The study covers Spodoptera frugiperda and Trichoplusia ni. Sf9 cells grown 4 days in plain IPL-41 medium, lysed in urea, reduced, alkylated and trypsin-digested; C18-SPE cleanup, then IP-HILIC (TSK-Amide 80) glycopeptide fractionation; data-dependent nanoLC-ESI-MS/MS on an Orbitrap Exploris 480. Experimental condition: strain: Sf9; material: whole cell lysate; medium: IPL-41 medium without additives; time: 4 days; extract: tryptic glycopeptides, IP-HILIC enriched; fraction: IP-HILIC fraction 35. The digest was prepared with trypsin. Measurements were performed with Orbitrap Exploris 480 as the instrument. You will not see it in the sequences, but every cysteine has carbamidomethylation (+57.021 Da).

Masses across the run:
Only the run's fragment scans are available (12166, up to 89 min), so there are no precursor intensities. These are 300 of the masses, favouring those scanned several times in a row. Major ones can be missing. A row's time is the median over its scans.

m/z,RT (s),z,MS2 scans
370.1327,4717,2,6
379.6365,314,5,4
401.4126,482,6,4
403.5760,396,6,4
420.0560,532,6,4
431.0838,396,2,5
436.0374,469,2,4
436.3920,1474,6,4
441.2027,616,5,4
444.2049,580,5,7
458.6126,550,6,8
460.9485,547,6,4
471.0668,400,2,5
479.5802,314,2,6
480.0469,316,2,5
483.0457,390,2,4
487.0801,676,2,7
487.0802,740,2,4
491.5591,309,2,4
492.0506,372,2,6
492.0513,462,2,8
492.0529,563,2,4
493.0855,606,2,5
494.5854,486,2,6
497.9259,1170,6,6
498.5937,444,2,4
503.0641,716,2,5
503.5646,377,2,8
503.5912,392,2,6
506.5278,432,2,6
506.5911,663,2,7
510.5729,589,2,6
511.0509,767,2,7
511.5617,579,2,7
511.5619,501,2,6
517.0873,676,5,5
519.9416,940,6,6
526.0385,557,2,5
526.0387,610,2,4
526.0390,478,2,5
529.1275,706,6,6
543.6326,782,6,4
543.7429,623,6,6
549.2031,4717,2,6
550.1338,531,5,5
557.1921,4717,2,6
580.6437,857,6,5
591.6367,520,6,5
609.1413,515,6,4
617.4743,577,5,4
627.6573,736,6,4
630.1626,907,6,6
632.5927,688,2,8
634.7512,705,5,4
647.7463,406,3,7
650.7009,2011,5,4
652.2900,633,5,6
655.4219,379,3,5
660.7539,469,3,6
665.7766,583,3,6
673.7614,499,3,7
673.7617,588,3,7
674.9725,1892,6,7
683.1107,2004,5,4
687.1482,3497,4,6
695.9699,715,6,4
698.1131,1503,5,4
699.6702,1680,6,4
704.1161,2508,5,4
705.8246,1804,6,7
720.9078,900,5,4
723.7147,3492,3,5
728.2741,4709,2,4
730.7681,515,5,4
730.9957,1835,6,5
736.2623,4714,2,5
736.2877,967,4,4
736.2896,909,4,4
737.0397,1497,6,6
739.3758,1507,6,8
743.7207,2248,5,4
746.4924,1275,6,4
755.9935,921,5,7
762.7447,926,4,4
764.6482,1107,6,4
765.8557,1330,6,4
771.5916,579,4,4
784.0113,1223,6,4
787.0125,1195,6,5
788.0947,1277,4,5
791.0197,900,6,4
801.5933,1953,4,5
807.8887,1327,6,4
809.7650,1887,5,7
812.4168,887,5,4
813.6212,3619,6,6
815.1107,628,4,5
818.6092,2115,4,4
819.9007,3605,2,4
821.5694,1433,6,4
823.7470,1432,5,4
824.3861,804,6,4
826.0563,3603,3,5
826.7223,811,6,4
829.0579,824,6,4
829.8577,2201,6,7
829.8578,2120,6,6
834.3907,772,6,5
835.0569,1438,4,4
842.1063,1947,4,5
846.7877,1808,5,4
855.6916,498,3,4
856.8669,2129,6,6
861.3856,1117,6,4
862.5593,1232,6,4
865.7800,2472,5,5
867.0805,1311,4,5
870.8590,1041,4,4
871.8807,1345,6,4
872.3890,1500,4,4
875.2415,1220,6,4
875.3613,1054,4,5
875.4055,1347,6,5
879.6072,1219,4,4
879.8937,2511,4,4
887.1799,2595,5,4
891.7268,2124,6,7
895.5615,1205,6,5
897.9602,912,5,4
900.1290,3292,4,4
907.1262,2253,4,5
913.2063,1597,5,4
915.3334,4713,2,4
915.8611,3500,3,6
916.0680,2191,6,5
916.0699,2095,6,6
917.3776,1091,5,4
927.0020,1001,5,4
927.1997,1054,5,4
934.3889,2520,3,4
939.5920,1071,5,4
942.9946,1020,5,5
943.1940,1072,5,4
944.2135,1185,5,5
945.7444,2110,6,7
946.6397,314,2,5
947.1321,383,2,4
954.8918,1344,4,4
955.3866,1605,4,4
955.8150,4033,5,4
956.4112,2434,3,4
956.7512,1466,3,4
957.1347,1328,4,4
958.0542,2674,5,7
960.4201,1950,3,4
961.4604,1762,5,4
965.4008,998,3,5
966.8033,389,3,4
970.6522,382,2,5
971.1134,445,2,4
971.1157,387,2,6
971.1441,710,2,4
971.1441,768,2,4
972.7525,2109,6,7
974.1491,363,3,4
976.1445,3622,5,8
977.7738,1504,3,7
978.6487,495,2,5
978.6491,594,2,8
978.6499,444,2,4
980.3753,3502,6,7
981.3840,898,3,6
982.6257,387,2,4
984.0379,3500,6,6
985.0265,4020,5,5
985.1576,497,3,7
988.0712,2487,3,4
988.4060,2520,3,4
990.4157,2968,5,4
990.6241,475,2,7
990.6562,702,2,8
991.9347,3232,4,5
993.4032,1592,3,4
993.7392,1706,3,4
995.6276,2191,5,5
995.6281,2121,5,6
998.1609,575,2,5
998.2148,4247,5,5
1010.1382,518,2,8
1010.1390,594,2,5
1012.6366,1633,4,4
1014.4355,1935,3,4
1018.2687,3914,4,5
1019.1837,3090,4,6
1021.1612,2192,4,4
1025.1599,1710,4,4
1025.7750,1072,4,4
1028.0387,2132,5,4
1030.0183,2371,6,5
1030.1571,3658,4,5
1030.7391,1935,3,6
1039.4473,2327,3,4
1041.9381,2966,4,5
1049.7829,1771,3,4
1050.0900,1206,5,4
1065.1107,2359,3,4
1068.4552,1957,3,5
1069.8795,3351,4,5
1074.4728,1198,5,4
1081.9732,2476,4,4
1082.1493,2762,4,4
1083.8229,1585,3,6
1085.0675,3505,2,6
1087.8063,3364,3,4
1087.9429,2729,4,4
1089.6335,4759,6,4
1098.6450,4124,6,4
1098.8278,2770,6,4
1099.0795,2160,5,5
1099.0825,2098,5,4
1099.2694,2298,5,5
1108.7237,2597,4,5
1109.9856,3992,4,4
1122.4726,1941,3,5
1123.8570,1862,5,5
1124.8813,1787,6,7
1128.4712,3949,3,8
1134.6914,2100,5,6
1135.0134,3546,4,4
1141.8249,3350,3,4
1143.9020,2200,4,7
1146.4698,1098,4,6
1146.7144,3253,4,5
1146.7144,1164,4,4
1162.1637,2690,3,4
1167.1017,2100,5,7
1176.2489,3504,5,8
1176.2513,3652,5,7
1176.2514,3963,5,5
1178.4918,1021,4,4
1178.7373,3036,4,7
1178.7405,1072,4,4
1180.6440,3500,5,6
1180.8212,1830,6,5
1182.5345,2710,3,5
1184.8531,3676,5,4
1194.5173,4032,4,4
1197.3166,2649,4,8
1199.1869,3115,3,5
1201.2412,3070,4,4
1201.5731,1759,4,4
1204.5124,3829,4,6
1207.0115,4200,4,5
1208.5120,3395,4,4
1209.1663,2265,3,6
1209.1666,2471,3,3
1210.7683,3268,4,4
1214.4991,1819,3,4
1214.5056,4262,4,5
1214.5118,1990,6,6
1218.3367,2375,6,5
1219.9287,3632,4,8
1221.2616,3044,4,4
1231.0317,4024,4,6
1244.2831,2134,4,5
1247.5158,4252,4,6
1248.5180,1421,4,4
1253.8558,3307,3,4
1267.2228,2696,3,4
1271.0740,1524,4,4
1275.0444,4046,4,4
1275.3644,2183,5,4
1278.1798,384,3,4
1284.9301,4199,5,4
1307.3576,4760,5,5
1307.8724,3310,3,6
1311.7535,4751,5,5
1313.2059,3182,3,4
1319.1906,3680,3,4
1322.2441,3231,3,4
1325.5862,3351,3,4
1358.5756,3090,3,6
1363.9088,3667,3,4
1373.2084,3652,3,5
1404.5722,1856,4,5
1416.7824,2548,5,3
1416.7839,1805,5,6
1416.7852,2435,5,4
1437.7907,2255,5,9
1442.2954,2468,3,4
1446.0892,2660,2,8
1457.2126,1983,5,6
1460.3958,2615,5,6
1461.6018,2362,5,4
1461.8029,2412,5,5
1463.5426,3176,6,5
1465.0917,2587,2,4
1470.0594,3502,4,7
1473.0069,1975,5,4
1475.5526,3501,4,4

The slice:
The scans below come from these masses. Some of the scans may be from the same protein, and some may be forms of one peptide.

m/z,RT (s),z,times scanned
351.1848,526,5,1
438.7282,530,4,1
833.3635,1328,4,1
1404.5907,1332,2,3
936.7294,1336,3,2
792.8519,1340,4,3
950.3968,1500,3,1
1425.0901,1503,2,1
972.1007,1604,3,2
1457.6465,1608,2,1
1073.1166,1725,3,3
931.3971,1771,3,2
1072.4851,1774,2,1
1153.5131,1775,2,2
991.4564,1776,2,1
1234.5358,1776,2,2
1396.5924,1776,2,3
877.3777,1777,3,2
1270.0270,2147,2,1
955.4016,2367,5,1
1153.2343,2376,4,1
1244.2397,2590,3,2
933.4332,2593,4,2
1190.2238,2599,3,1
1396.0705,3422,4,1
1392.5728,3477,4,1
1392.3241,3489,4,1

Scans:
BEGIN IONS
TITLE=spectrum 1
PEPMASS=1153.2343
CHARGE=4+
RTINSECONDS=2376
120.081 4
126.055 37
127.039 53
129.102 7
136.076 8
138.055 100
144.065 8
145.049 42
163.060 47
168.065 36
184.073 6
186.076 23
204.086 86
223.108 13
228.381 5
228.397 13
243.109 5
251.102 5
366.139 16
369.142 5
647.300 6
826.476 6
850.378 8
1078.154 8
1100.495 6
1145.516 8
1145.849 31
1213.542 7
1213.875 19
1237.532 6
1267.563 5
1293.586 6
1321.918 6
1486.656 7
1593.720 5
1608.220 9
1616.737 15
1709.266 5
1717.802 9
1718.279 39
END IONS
Peak assignments: no ion series assigned
Match: unknown

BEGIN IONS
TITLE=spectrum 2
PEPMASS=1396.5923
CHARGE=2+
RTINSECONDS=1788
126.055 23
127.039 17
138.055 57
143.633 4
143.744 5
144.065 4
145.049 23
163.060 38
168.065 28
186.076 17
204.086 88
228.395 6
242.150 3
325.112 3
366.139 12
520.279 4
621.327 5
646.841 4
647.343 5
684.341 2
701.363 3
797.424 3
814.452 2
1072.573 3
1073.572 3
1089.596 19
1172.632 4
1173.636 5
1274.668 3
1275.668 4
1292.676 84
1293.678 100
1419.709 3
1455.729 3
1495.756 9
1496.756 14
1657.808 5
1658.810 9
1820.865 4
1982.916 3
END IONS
Peak assignments: y4 520.279, y5 621.327, b2 242.150, b6 701.363, b7 814.452, b6-NH3 684.341, b7-NH3 797.424, HexNAc fragment oxonium 138.055, HexNAc fragment oxonium 144.065, HexNAc-2H2O oxonium 168.065, HexNAc-H2O oxonium 186.076, HexNAc oxonium 204.086, HexHexNAc oxonium 366.139, Y1²⁺ 646.841, Y0 1089.596, Y1 1292.676, Y2 1495.756, Y3 1657.808, Y1²⁺ 13C 647.343, Y1 13C 1293.678, Y2 13C 1496.756, Y3 13C 1658.810
Match: IQN(+1702.58)LTMIEK - 90%

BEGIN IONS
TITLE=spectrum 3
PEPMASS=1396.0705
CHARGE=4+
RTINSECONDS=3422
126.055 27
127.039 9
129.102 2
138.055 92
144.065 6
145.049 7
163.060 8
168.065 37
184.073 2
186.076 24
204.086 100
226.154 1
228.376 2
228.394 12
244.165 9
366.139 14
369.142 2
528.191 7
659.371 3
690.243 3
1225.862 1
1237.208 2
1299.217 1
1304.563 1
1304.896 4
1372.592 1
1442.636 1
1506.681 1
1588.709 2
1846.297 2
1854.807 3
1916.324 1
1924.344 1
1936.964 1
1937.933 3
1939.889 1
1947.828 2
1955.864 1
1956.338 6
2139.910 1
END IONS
Peak assignments: no ion series assigned
Match: no confident match

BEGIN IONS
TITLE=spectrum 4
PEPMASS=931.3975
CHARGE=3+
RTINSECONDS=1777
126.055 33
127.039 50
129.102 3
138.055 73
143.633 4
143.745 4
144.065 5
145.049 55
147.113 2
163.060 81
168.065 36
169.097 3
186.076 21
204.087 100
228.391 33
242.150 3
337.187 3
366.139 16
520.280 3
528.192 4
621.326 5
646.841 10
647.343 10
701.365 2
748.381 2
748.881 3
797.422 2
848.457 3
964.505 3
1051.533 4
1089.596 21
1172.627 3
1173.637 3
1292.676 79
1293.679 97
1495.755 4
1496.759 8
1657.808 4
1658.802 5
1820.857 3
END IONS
Peak assignments: y1 147.113, y4 520.280, y5 621.326, y7 848.457, b2 242.150, b6 701.365, y1-H2O 129.102, b7-NH3 797.422, HexNAc fragment oxonium 138.055, HexNAc fragment oxonium 144.065, HexNAc-2H2O oxonium 168.065, HexNAc-H2O oxonium 186.076, HexNAc oxonium 204.087, HexHexNAc oxonium 366.139, Hex2HexNAc oxonium 528.192, Y1²⁺ 646.841, Y2²⁺ 748.381, Y0 1089.596, Y1 1292.676, Y2 1495.755, Y3 1657.808, Y1²⁺ 13C 647.343, Y2²⁺ 13C 748.881, Y1 13C 1293.679, Y3 13C 1658.802
Match: IQN(+1702.58)LTMIEK - 90%

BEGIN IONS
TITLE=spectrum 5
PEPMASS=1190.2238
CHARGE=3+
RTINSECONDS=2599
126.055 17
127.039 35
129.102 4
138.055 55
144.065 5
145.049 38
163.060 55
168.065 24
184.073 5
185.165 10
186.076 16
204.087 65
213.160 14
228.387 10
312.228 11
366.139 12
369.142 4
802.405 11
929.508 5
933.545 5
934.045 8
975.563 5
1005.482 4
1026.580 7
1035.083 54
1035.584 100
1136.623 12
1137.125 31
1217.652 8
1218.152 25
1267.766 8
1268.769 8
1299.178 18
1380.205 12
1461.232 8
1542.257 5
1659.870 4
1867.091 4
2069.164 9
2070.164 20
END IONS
Peak assignments: b2 213.160, b3 312.228, b10 1026.580, b12 1267.766, a2 185.165, HexNAc fragment oxonium 138.055, HexNAc fragment oxonium 144.065, HexNAc-2H2O oxonium 168.065, HexNAc-H2O oxonium 186.076, HexNAc oxonium 204.087, HexHexNAc oxonium 366.139, Y0²⁺ 933.545, Y1²⁺ 1035.083, Y2²⁺ 1136.623, Y3²⁺ 1217.652, Y1 2069.164, Y0²⁺ 13C 934.045, Y1²⁺ 13C 1035.584, Y2²⁺ 13C 1137.125, b12 13C 1268.769, Y1 13C 2070.164
Match: VIVVTGLTNEKLPVNN(+1702.58)R - 90%

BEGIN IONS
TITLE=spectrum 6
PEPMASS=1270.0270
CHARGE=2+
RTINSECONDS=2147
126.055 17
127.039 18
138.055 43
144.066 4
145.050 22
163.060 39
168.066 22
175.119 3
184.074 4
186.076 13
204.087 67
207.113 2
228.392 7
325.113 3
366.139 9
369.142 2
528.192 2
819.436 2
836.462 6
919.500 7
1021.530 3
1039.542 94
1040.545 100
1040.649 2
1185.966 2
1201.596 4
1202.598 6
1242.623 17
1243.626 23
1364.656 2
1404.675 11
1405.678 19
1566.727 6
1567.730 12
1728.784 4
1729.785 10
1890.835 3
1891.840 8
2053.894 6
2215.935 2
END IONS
Peak assignments: no ion series assigned
Match: none found

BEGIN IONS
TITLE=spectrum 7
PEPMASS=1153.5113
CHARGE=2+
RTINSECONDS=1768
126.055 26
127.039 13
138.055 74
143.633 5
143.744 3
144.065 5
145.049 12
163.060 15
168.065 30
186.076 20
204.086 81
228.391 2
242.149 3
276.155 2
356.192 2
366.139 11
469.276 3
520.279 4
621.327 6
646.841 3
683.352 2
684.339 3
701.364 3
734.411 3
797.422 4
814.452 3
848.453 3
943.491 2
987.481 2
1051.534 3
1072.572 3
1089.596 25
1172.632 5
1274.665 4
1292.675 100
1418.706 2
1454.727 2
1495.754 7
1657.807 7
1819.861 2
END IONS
Peak assignments: y2 276.155, y4 520.279, y5 621.327, y6 734.411, y7 848.453, b2 242.149, b3 356.192, b4 469.276, b6 701.364, b7 814.452, b8 943.491, b6-H2O 683.352, b6-NH3 684.339, b7-NH3 797.422, HexNAc fragment oxonium 138.055, HexNAc fragment oxonium 144.065, HexNAc-2H2O oxonium 168.065, HexNAc-H2O oxonium 186.076, HexNAc oxonium 204.086, HexHexNAc oxonium 366.139, Y1²⁺ 646.841, Y0 1089.596, Y1 1292.675, Y2 1495.754, Y3 1657.807, Y4 1819.861
Match: IQN(+1216.42)LTMIEK - 90%

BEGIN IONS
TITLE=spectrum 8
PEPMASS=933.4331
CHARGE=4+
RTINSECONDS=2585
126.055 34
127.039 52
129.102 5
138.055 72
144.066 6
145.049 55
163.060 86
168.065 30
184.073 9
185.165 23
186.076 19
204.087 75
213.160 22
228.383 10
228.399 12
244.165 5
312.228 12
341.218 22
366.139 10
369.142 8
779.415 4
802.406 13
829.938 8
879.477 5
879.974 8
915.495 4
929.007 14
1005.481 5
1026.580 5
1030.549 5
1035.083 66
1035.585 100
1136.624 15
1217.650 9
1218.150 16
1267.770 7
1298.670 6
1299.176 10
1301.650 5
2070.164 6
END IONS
Peak assignments: b2 213.160, b3 312.228, b10 1026.580, b12 1267.770, a2 185.165, HexNAc fragment oxonium 138.055, HexNAc fragment oxonium 144.066, HexNAc-2H2O oxonium 168.065, HexNAc-H2O oxonium 186.076, HexNAc oxonium 204.087, HexHexNAc oxonium 366.139, Y1²⁺ 1035.083, Y2²⁺ 1136.624, Y3²⁺ 1217.650, Y4²⁺ 1298.670, Y1²⁺ 13C 1035.585, Y3²⁺ 13C 1218.150, Y4²⁺ 13C 1299.176
Match: VIVVTGLTNEKLPVNN(+1864.63)R - 90%

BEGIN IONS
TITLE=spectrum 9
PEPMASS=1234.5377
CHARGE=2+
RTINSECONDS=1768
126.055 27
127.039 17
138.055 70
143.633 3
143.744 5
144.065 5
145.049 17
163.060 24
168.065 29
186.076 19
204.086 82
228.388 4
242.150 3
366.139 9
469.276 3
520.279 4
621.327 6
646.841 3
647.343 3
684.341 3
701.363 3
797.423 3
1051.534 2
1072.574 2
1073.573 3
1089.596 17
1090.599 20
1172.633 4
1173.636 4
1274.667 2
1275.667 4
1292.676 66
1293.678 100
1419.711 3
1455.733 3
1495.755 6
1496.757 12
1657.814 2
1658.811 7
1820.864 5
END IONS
Peak assignments: y4 520.279, y5 621.327, b2 242.150, b4 469.276, b6 701.363, b6-NH3 684.341, b7-NH3 797.423, HexNAc fragment oxonium 138.055, HexNAc fragment oxonium 144.065, HexNAc-2H2O oxonium 168.065, HexNAc-H2O oxonium 186.076, HexNAc oxonium 204.086, HexHexNAc oxonium 366.139, Y1²⁺ 646.841, Y0 1089.596, Y1 1292.676, Y2 1495.755, Y3 1657.814, Y1²⁺ 13C 647.343, Y0 13C 1090.599, Y1 13C 1293.678
Match: IQN(+1378.48)LTMIEK - 90%

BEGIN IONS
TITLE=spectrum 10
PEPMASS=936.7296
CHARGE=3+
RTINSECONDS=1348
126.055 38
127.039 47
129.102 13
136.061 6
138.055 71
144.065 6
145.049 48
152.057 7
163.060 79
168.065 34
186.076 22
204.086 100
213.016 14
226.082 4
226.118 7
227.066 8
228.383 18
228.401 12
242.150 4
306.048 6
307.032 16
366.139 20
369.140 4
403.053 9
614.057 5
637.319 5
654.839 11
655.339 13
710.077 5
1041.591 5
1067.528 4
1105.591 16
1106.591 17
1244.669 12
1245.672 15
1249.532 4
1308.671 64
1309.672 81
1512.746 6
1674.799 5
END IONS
Peak assignments: y5 637.319, b2 242.150, y1-H2O 129.102, HexNAc fragment oxonium 138.055, HexNAc fragment oxonium 144.065, HexNAc-2H2O oxonium 168.065, HexNAc-H2O oxonium 186.076, HexNAc oxonium 204.086, HexHexNAc oxonium 366.139, Y1²⁺ 654.839, Y0 1105.591, Y1 1308.671, Y1²⁺ 13C 655.339, Y0 13C 1106.591, Y1 13C 1309.672
Match: IQN(+1702.58)LTM(+15.99)IEK - 90%

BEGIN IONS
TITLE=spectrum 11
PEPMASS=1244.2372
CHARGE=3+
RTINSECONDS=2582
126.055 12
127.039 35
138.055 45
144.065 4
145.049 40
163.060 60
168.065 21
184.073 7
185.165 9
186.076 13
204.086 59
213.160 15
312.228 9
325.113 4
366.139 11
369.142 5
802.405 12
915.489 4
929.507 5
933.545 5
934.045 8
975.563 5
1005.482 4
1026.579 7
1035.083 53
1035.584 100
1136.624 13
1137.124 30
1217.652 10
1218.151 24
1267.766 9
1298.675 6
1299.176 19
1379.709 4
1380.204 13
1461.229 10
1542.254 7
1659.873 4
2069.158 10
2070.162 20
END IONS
Peak assignments: b2 213.160, b3 312.228, b10 1026.579, b12 1267.766, a2 185.165, HexNAc fragment oxonium 138.055, HexNAc fragment oxonium 144.065, HexNAc-2H2O oxonium 168.065, HexNAc-H2O oxonium 186.076, HexNAc oxonium 204.086, HexHexNAc oxonium 366.139, Y0²⁺ 933.545, Y1²⁺ 1035.083, Y2²⁺ 1136.624, Y3²⁺ 1217.652, Y4²⁺ 1298.675, Y5²⁺ 1379.709, Y1 2069.158, Y0²⁺ 13C 934.045, Y1²⁺ 13C 1035.584, Y2²⁺ 13C 1137.124, Y3²⁺ 13C 1218.151, Y1 13C 2070.162
Match: VIVVTGLTNEKLPVNN(+1864.63)R - 90%

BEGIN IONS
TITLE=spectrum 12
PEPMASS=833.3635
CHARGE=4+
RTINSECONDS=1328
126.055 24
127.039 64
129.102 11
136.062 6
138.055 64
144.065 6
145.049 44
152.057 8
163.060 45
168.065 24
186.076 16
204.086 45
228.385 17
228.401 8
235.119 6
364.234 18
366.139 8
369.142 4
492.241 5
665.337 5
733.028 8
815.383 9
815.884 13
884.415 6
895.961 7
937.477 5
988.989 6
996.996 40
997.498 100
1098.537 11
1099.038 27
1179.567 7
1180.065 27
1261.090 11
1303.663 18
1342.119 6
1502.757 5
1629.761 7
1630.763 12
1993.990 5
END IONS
Peak assignments: no ion series assigned
Match: not identified

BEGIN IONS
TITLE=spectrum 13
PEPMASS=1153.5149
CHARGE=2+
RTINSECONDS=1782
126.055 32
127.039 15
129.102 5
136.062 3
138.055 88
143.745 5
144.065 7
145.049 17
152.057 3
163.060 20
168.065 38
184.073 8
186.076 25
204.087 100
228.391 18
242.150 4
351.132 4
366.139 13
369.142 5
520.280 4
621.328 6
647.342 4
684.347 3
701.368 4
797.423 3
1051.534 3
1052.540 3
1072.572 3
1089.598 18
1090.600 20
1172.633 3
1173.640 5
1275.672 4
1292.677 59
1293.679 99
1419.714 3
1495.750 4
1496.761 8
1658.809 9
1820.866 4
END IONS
Peak assignments: y4 520.280, y5 621.328, b2 242.150, b6 701.368, y1-H2O 129.102, b6-NH3 684.347, b7-NH3 797.423, HexNAc fragment oxonium 138.055, HexNAc fragment oxonium 144.065, HexNAc-2H2O oxonium 168.065, HexNAc-H2O oxonium 186.076, HexNAc oxonium 204.087, HexHexNAc oxonium 366.139, Y0 1089.598, Y1 1292.677, Y2 1495.750, Y0 13C 1090.600
Match: IQN(+1216.42)LTMIEK - 90%

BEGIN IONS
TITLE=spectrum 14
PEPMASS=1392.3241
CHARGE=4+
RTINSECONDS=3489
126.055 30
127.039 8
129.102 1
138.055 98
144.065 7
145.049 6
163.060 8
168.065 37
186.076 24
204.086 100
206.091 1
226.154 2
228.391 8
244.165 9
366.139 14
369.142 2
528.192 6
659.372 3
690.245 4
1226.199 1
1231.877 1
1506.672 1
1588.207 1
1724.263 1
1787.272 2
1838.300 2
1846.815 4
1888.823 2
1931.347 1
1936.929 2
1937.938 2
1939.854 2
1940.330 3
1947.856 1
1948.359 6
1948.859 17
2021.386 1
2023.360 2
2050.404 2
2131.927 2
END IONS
Peak assignments: no ion series assigned
Match: unidentified

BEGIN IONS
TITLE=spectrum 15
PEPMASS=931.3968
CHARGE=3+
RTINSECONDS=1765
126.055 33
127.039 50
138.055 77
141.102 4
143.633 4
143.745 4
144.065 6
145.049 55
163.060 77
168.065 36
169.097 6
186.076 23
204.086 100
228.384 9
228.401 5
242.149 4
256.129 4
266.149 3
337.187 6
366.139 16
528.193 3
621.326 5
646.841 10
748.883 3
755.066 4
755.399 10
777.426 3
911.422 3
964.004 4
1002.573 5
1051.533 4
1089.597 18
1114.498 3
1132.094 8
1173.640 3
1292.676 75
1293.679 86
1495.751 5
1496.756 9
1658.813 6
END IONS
Peak assignments: y5 621.326, b2 242.149, HexNAc fragment oxonium 138.055, HexNAc fragment oxonium 144.065, HexNAc-2H2O oxonium 168.065, HexNAc-H2O oxonium 186.076, HexNAc oxonium 204.086, HexHexNAc oxonium 366.139, Hex2HexNAc oxonium 528.193, Y1²⁺ 646.841, Y0 1089.597, Y1 1292.676, Y2 1495.751, Y1 13C 1293.679, Y2 13C 1496.756
Match: IQN(+1702.58)LTMIEK - 90%

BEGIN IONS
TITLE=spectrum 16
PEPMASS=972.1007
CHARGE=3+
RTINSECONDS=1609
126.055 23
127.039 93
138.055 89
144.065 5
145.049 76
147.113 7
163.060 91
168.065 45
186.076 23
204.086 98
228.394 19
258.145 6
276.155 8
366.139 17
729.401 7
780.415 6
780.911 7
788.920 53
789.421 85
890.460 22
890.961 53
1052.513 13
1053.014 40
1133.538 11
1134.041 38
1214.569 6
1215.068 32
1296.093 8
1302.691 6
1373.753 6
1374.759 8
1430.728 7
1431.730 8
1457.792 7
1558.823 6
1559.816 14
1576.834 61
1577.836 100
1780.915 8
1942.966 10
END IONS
Peak assignments: y1 147.113, y2 276.155, y2-H2O 258.145, HexNAc fragment oxonium 138.055, HexNAc fragment oxonium 144.065, HexNAc-2H2O oxonium 168.065, HexNAc-H2O oxonium 186.076, HexNAc oxonium 204.086, HexHexNAc oxonium 366.139, Y1²⁺ 788.920, Y2²⁺ 890.460, Y4²⁺ 1052.513, Y5²⁺ 1133.538, Y0 1373.753, Y1 1576.834, Y1²⁺ 13C 789.421, Y0 13C 1374.759, Y1 13C 1577.836
Match: QRIQN(+1540.53)LTMIEK - 90%

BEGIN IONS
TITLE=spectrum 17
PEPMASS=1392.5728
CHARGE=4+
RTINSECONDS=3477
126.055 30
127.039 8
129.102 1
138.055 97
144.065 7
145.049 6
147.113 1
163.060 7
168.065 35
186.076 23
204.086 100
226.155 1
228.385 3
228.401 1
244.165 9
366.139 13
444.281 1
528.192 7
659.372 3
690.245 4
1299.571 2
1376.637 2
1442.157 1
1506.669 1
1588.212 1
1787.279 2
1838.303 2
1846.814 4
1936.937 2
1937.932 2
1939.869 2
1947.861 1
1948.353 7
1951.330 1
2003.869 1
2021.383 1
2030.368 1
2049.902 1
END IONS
Peak assignments: no ion series assigned
Match: unidentified

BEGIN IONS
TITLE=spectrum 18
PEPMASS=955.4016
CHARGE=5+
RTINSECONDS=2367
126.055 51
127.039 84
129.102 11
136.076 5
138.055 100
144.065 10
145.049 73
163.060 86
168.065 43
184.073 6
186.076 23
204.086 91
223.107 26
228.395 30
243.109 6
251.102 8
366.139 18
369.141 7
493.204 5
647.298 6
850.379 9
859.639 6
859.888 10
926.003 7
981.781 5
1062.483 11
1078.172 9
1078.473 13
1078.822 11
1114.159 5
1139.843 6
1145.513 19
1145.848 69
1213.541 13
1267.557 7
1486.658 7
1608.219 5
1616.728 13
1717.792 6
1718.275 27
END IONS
Peak assignments: no ion series assigned
Match: none found

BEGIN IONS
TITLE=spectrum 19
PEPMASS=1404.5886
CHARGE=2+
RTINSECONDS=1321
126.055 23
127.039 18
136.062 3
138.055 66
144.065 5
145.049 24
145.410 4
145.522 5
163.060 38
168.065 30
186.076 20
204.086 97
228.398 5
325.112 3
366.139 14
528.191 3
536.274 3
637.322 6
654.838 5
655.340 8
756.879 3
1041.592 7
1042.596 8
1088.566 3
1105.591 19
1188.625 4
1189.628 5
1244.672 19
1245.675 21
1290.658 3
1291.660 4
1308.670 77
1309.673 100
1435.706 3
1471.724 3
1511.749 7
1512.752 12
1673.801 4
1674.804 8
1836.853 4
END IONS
Peak assignments: y4 536.274, y5 637.322, HexNAc fragment oxonium 138.055, HexNAc fragment oxonium 144.065, HexNAc-2H2O oxonium 168.065, HexNAc-H2O oxonium 186.076, HexNAc oxonium 204.086, HexHexNAc oxonium 366.139, Hex2HexNAc oxonium 528.191, Y1²⁺ 654.838, Y0 1105.591, Y1 1308.670, Y2 1511.749, Y3 1673.801, Y1²⁺ 13C 655.340, Y1 13C 1309.673, Y2 13C 1512.752, Y3 13C 1674.804
Match: IQN(+1702.58)LTM(+15.99)IEK - 90%

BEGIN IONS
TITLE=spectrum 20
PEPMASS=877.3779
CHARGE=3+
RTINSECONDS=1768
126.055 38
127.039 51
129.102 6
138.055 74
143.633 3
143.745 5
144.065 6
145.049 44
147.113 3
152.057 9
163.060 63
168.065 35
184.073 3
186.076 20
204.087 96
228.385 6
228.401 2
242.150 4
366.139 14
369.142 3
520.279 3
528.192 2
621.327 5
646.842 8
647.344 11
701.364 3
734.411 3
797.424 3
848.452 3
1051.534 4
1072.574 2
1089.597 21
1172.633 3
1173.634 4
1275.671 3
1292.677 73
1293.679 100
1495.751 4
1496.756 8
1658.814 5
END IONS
Peak assignments: y1 147.113, y4 520.279, y5 621.327, y6 734.411, y7 848.452, b2 242.150, b6 701.364, y1-H2O 129.102, b7-NH3 797.424, HexNAc fragment oxonium 138.055, HexNAc fragment oxonium 144.065, HexNAc-2H2O oxonium 168.065, HexNAc-H2O oxonium 186.076, HexNAc oxonium 204.087, HexHexNAc oxonium 366.139, Hex2HexNAc oxonium 528.192, Y1²⁺ 646.842, Y0 1089.597, Y1 1292.677, Y2 1495.751, Y1²⁺ 13C 647.344, Y1 13C 1293.679, Y2 13C 1496.756
Match: IQN(+1540.53)LTMIEK - 90%

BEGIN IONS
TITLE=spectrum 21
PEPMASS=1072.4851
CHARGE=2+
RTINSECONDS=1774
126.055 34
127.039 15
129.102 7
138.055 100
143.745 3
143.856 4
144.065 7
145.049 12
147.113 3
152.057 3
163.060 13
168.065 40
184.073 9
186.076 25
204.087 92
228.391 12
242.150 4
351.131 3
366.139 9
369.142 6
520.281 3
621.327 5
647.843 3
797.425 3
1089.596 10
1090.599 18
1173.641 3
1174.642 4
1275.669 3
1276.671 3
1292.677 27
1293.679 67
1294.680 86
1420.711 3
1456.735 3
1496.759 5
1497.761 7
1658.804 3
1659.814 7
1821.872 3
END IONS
Peak assignments: y1 147.113, y4 520.281, y5 621.327, b2 242.150, y1-H2O 129.102, b7-NH3 797.425, HexNAc fragment oxonium 138.055, HexNAc fragment oxonium 144.065, HexNAc-2H2O oxonium 168.065, HexNAc-H2O oxonium 186.076, HexNAc oxonium 204.087, HexHexNAc oxonium 366.139, Y0 1089.596, Y1 1292.677
Match: IQN(+1054.37)LTMIEK - 90%

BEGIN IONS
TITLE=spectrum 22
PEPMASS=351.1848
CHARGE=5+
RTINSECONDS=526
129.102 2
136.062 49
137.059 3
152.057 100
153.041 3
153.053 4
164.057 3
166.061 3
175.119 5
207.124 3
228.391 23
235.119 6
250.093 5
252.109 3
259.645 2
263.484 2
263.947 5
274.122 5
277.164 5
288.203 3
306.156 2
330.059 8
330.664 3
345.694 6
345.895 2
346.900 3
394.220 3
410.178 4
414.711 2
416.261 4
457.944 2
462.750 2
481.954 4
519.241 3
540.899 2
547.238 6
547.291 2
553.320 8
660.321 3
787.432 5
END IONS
Peak assignments: y1 175.119, y2 288.203, y3 416.261, y4 553.320, y4²⁺ 277.164, y5²⁺ 345.694, y6 787.432, y6²⁺ 394.220, y7²⁺ 462.750, b2 252.109, b4 410.178, b5 547.238, b5²⁺ 274.122, b6 660.321, b6²⁺ 330.664, b8²⁺ 414.711, a5 519.241, internal-PAH 306.156
Match: HNSAHIPAHPHHQLR - 99%

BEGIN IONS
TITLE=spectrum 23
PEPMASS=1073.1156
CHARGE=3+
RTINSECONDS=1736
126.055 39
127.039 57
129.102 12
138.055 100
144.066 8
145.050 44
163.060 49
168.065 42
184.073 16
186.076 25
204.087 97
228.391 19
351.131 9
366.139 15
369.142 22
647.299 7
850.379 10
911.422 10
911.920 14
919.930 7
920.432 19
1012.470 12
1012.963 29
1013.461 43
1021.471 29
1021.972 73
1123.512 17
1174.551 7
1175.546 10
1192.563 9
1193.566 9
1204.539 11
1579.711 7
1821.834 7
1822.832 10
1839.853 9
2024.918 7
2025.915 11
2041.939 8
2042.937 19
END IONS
Peak assignments: no ion series assigned
Match: unidentified

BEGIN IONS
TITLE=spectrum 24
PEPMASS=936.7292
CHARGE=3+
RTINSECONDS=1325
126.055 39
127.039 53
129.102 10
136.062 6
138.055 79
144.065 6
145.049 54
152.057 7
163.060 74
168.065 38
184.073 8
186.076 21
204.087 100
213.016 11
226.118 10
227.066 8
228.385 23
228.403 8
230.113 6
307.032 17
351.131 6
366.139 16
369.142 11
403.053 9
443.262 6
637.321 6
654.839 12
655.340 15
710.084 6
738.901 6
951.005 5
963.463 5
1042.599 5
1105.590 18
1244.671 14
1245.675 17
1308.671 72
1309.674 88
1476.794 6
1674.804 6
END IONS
Peak assignments: no ion series assigned
Match: not identified

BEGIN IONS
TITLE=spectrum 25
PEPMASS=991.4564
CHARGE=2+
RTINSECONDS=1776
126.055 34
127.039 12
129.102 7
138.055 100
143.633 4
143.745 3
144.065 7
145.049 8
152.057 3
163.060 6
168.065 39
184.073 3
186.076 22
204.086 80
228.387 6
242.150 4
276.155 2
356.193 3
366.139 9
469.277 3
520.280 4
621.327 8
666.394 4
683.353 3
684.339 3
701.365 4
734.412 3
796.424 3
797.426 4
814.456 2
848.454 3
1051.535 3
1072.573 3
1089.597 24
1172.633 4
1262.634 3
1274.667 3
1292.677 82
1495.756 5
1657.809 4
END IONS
Peak assignments: y2 276.155, y4 520.280, y5 621.327, y6 734.412, y7 848.454, b2 242.150, b3 356.193, b4 469.277, b6 701.365, b7 814.456, y1-H2O 129.102, b6-H2O 683.353, b6-NH3 684.339, b7-NH3 797.426, HexNAc fragment oxonium 138.055, HexNAc fragment oxonium 144.065, HexNAc-2H2O oxonium 168.065, HexNAc-H2O oxonium 186.076, HexNAc oxonium 204.086, HexHexNAc oxonium 366.139, Y0 1089.597, Y1 1292.677, Y2 1495.756, Y3 1657.809
Match: IQN(+892.32)LTMIEK - 90%

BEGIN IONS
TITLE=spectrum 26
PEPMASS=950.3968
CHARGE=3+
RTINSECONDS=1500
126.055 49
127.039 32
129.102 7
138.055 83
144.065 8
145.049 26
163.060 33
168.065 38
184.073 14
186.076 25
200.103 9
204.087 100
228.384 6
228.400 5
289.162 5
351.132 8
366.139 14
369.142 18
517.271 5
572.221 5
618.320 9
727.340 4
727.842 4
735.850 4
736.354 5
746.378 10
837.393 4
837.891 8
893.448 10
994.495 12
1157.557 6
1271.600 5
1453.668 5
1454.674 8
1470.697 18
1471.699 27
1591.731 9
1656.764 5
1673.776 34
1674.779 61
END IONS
Peak assignments: y2 289.162, y4 517.271, y5 618.320, y6 746.378, y7 893.448, y8 994.495, y9 1157.557, y10 1271.600, b2 200.103, HexNAc fragment oxonium 138.055, HexNAc fragment oxonium 144.065, HexNAc-2H2O oxonium 168.065, HexNAc-H2O oxonium 186.076, HexNAc oxonium 204.087, HexHexNAc oxonium 366.139, Y0²⁺ 735.850, Y1²⁺ 837.393, Y0 1470.697, Y1 1673.776, Y0²⁺ 13C 736.354, Y1²⁺ 13C 837.891, Y0 13C 1471.699, Y1 13C 1674.779
Match: AQN(+1378.48)YTFQTEVNR - 90%

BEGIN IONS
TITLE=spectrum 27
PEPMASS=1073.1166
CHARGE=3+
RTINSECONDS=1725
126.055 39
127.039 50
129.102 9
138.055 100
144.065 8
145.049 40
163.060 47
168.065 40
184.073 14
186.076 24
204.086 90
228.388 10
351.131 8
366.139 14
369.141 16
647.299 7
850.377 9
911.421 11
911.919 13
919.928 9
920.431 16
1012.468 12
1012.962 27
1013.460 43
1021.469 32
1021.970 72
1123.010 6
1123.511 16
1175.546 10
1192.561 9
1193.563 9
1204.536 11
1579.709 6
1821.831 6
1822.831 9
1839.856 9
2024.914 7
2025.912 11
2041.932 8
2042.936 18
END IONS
Peak assignments: no ion series assigned
Match: no confident match

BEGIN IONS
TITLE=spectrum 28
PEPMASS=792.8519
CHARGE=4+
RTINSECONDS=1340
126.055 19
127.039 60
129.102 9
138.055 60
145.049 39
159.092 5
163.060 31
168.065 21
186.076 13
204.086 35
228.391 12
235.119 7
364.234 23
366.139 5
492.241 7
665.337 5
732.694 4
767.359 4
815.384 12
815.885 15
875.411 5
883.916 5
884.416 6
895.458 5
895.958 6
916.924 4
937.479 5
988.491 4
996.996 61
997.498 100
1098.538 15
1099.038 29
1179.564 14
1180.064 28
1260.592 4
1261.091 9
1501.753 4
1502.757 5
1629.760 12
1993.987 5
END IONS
Peak assignments: y6³⁺ 235.119, b3 364.234, b13 1501.753, HexNAc fragment oxonium 138.055, HexNAc-2H2O oxonium 168.065, HexNAc-H2O oxonium 186.076, HexNAc oxonium 204.086, HexHexNAc oxonium 366.139, Y2³⁺ 732.694, Y0²⁺ 895.458, Y1²⁺ 996.996, Y2²⁺ 1098.538, Y3²⁺ 1179.564, Y4²⁺ 1260.592, Y0²⁺ 13C 895.958, Y1²⁺ 13C 997.498, Y2²⁺ 13C 1099.038, Y3²⁺ 13C 1180.064, Y4²⁺ 13C 1261.091, b13 13C 1502.757
Match: LIHPHFNDLNKGDN(+1378.48)R - 90%

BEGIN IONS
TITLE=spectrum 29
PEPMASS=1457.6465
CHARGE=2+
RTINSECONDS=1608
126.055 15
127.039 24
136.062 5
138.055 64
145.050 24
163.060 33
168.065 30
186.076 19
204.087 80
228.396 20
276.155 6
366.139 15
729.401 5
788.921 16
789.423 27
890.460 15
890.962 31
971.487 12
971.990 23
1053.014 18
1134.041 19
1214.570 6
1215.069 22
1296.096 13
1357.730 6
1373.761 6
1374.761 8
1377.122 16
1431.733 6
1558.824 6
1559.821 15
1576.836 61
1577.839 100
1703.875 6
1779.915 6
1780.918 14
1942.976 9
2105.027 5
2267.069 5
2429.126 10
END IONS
Peak assignments: no ion series assigned
Match: unidentified

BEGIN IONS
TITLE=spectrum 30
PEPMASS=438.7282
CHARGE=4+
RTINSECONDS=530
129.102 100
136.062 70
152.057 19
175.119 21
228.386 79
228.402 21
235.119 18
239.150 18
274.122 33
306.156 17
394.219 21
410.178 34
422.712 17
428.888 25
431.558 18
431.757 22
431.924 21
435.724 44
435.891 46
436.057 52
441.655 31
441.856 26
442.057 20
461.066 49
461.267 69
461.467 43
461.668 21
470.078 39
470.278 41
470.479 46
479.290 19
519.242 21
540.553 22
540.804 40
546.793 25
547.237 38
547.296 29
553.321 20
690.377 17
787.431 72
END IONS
The same neutral mass as scan 22, at another charge and at about the same time. Recurring here: scan 22's b4, b5, b5²⁺, y1, y4, y6 and y6²⁺.
Peak assignments: y1 175.119, y4 553.321, y5 690.377, y6 787.431, y6²⁺ 394.219, y9²⁺ 546.793, b4 410.178, b5 547.237, b5²⁺ 274.122, a5 519.242, internal-PAH 306.156, y9²⁺ 13C 547.296
Match: HNSAHIPAHPHHQLR - 99%

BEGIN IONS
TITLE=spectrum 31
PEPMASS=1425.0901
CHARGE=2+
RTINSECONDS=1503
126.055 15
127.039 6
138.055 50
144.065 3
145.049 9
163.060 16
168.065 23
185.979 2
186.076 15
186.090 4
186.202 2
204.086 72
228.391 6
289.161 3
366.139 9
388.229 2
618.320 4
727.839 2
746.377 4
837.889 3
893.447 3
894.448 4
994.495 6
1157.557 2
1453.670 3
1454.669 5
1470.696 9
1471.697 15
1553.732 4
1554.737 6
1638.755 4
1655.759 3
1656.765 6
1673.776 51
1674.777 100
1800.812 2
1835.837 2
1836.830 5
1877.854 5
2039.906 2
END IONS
Peak assignments: y2 289.161, y3 388.229, y5 618.320, y6 746.377, y7 893.447, y8 994.495, y9 1157.557, HexNAc fragment oxonium 138.055, HexNAc fragment oxonium 144.065, HexNAc-2H2O oxonium 168.065, HexNAc-H2O oxonium 186.076, HexNAc oxonium 204.086, HexHexNAc oxonium 366.139, Y0 1470.696, Y1 1673.776, y7 13C 894.448, Y0 13C 1471.697, Y1 13C 1674.777
Match: AQN(+1378.48)YTFQTEVNR - 90%

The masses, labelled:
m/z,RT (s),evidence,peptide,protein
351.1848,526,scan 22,HNSAHIPAHPHHQLR,Protein lingerer isoform X1 (A0A9R0DW11)
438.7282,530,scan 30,HNSAHIPAHPHHQLR,Protein lingerer isoform X1 (A0A9R0DW11)
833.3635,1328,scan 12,unassigned,-
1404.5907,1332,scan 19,IQN(+1702.58)LTM(+15.99)IEK,SFRICE_023375 (A0A2H1V761)
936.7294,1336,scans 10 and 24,IQN(+1702.58)LTM(+15.99)IEK,SFRICE_023375 (A0A2H1V761)
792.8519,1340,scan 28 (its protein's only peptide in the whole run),LIHPHFNDLNKGDN(+1378.48)R,Mannosyltransferase (A0A2H1WFC8) (rests on one peptide)
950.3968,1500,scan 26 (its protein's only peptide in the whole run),AQN(+1378.48)YTFQTEVNR,Endoplasmin (A0A9R0EES5) (rests on one peptide)
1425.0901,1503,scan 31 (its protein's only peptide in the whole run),AQN(+1378.48)YTFQTEVNR,Endoplasmin (A0A9R0EES5) (rests on one peptide)
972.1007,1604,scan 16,QRIQN(+1540.53)LTMIEK,SFRICE_023375 (A0A2H1V761)
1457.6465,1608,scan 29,unassigned,-
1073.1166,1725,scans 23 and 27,unassigned,-
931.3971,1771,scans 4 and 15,IQN(+1702.58)LTMIEK,SFRICE_023375 (A0A2H1V761)
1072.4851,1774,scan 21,IQN(+1054.37)LTMIEK,SFRICE_023375 (A0A2H1V761)
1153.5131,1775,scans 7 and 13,IQN(+1216.42)LTMIEK,SFRICE_023375 (A0A2H1V761)
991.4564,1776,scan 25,IQN(+892.32)LTMIEK,SFRICE_023375 (A0A2H1V761)
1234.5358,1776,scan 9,IQN(+1378.48)LTMIEK,SFRICE_023375 (A0A2H1V761)
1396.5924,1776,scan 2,IQN(+1702.58)LTMIEK,SFRICE_023375 (A0A2H1V761)
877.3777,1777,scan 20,IQN(+1540.53)LTMIEK,SFRICE_023375 (A0A2H1V761)
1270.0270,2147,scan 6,unassigned,-
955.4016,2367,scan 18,unassigned,-
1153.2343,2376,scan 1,unassigned,-
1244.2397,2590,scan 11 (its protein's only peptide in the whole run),VIVVTGLTNEKLPVNN(+1864.63)R,T-cell immunomodulatory protein (A0A9R0EI96) (rests on one peptide)
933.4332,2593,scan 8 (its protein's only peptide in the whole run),VIVVTGLTNEKLPVNN(+1864.63)R,T-cell immunomodulatory protein (A0A9R0EI96) (rests on one peptide)
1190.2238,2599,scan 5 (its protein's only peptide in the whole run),VIVVTGLTNEKLPVNN(+1702.58)R,T-cell immunomodulatory protein (A0A9R0EI96) (rests on one peptide)
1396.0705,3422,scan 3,unassigned,-
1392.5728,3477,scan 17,unassigned,-
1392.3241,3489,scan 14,unassigned,-

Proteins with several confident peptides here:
- Scans 2, 4, 7, 9, 10, 13, 15, 16, 19, 20, 21 and 25: 2 peptides of SFRICE_023375 (SFRICE_023375, A0A2H1V761). These scans cover residues 187-197 of its 787 residues.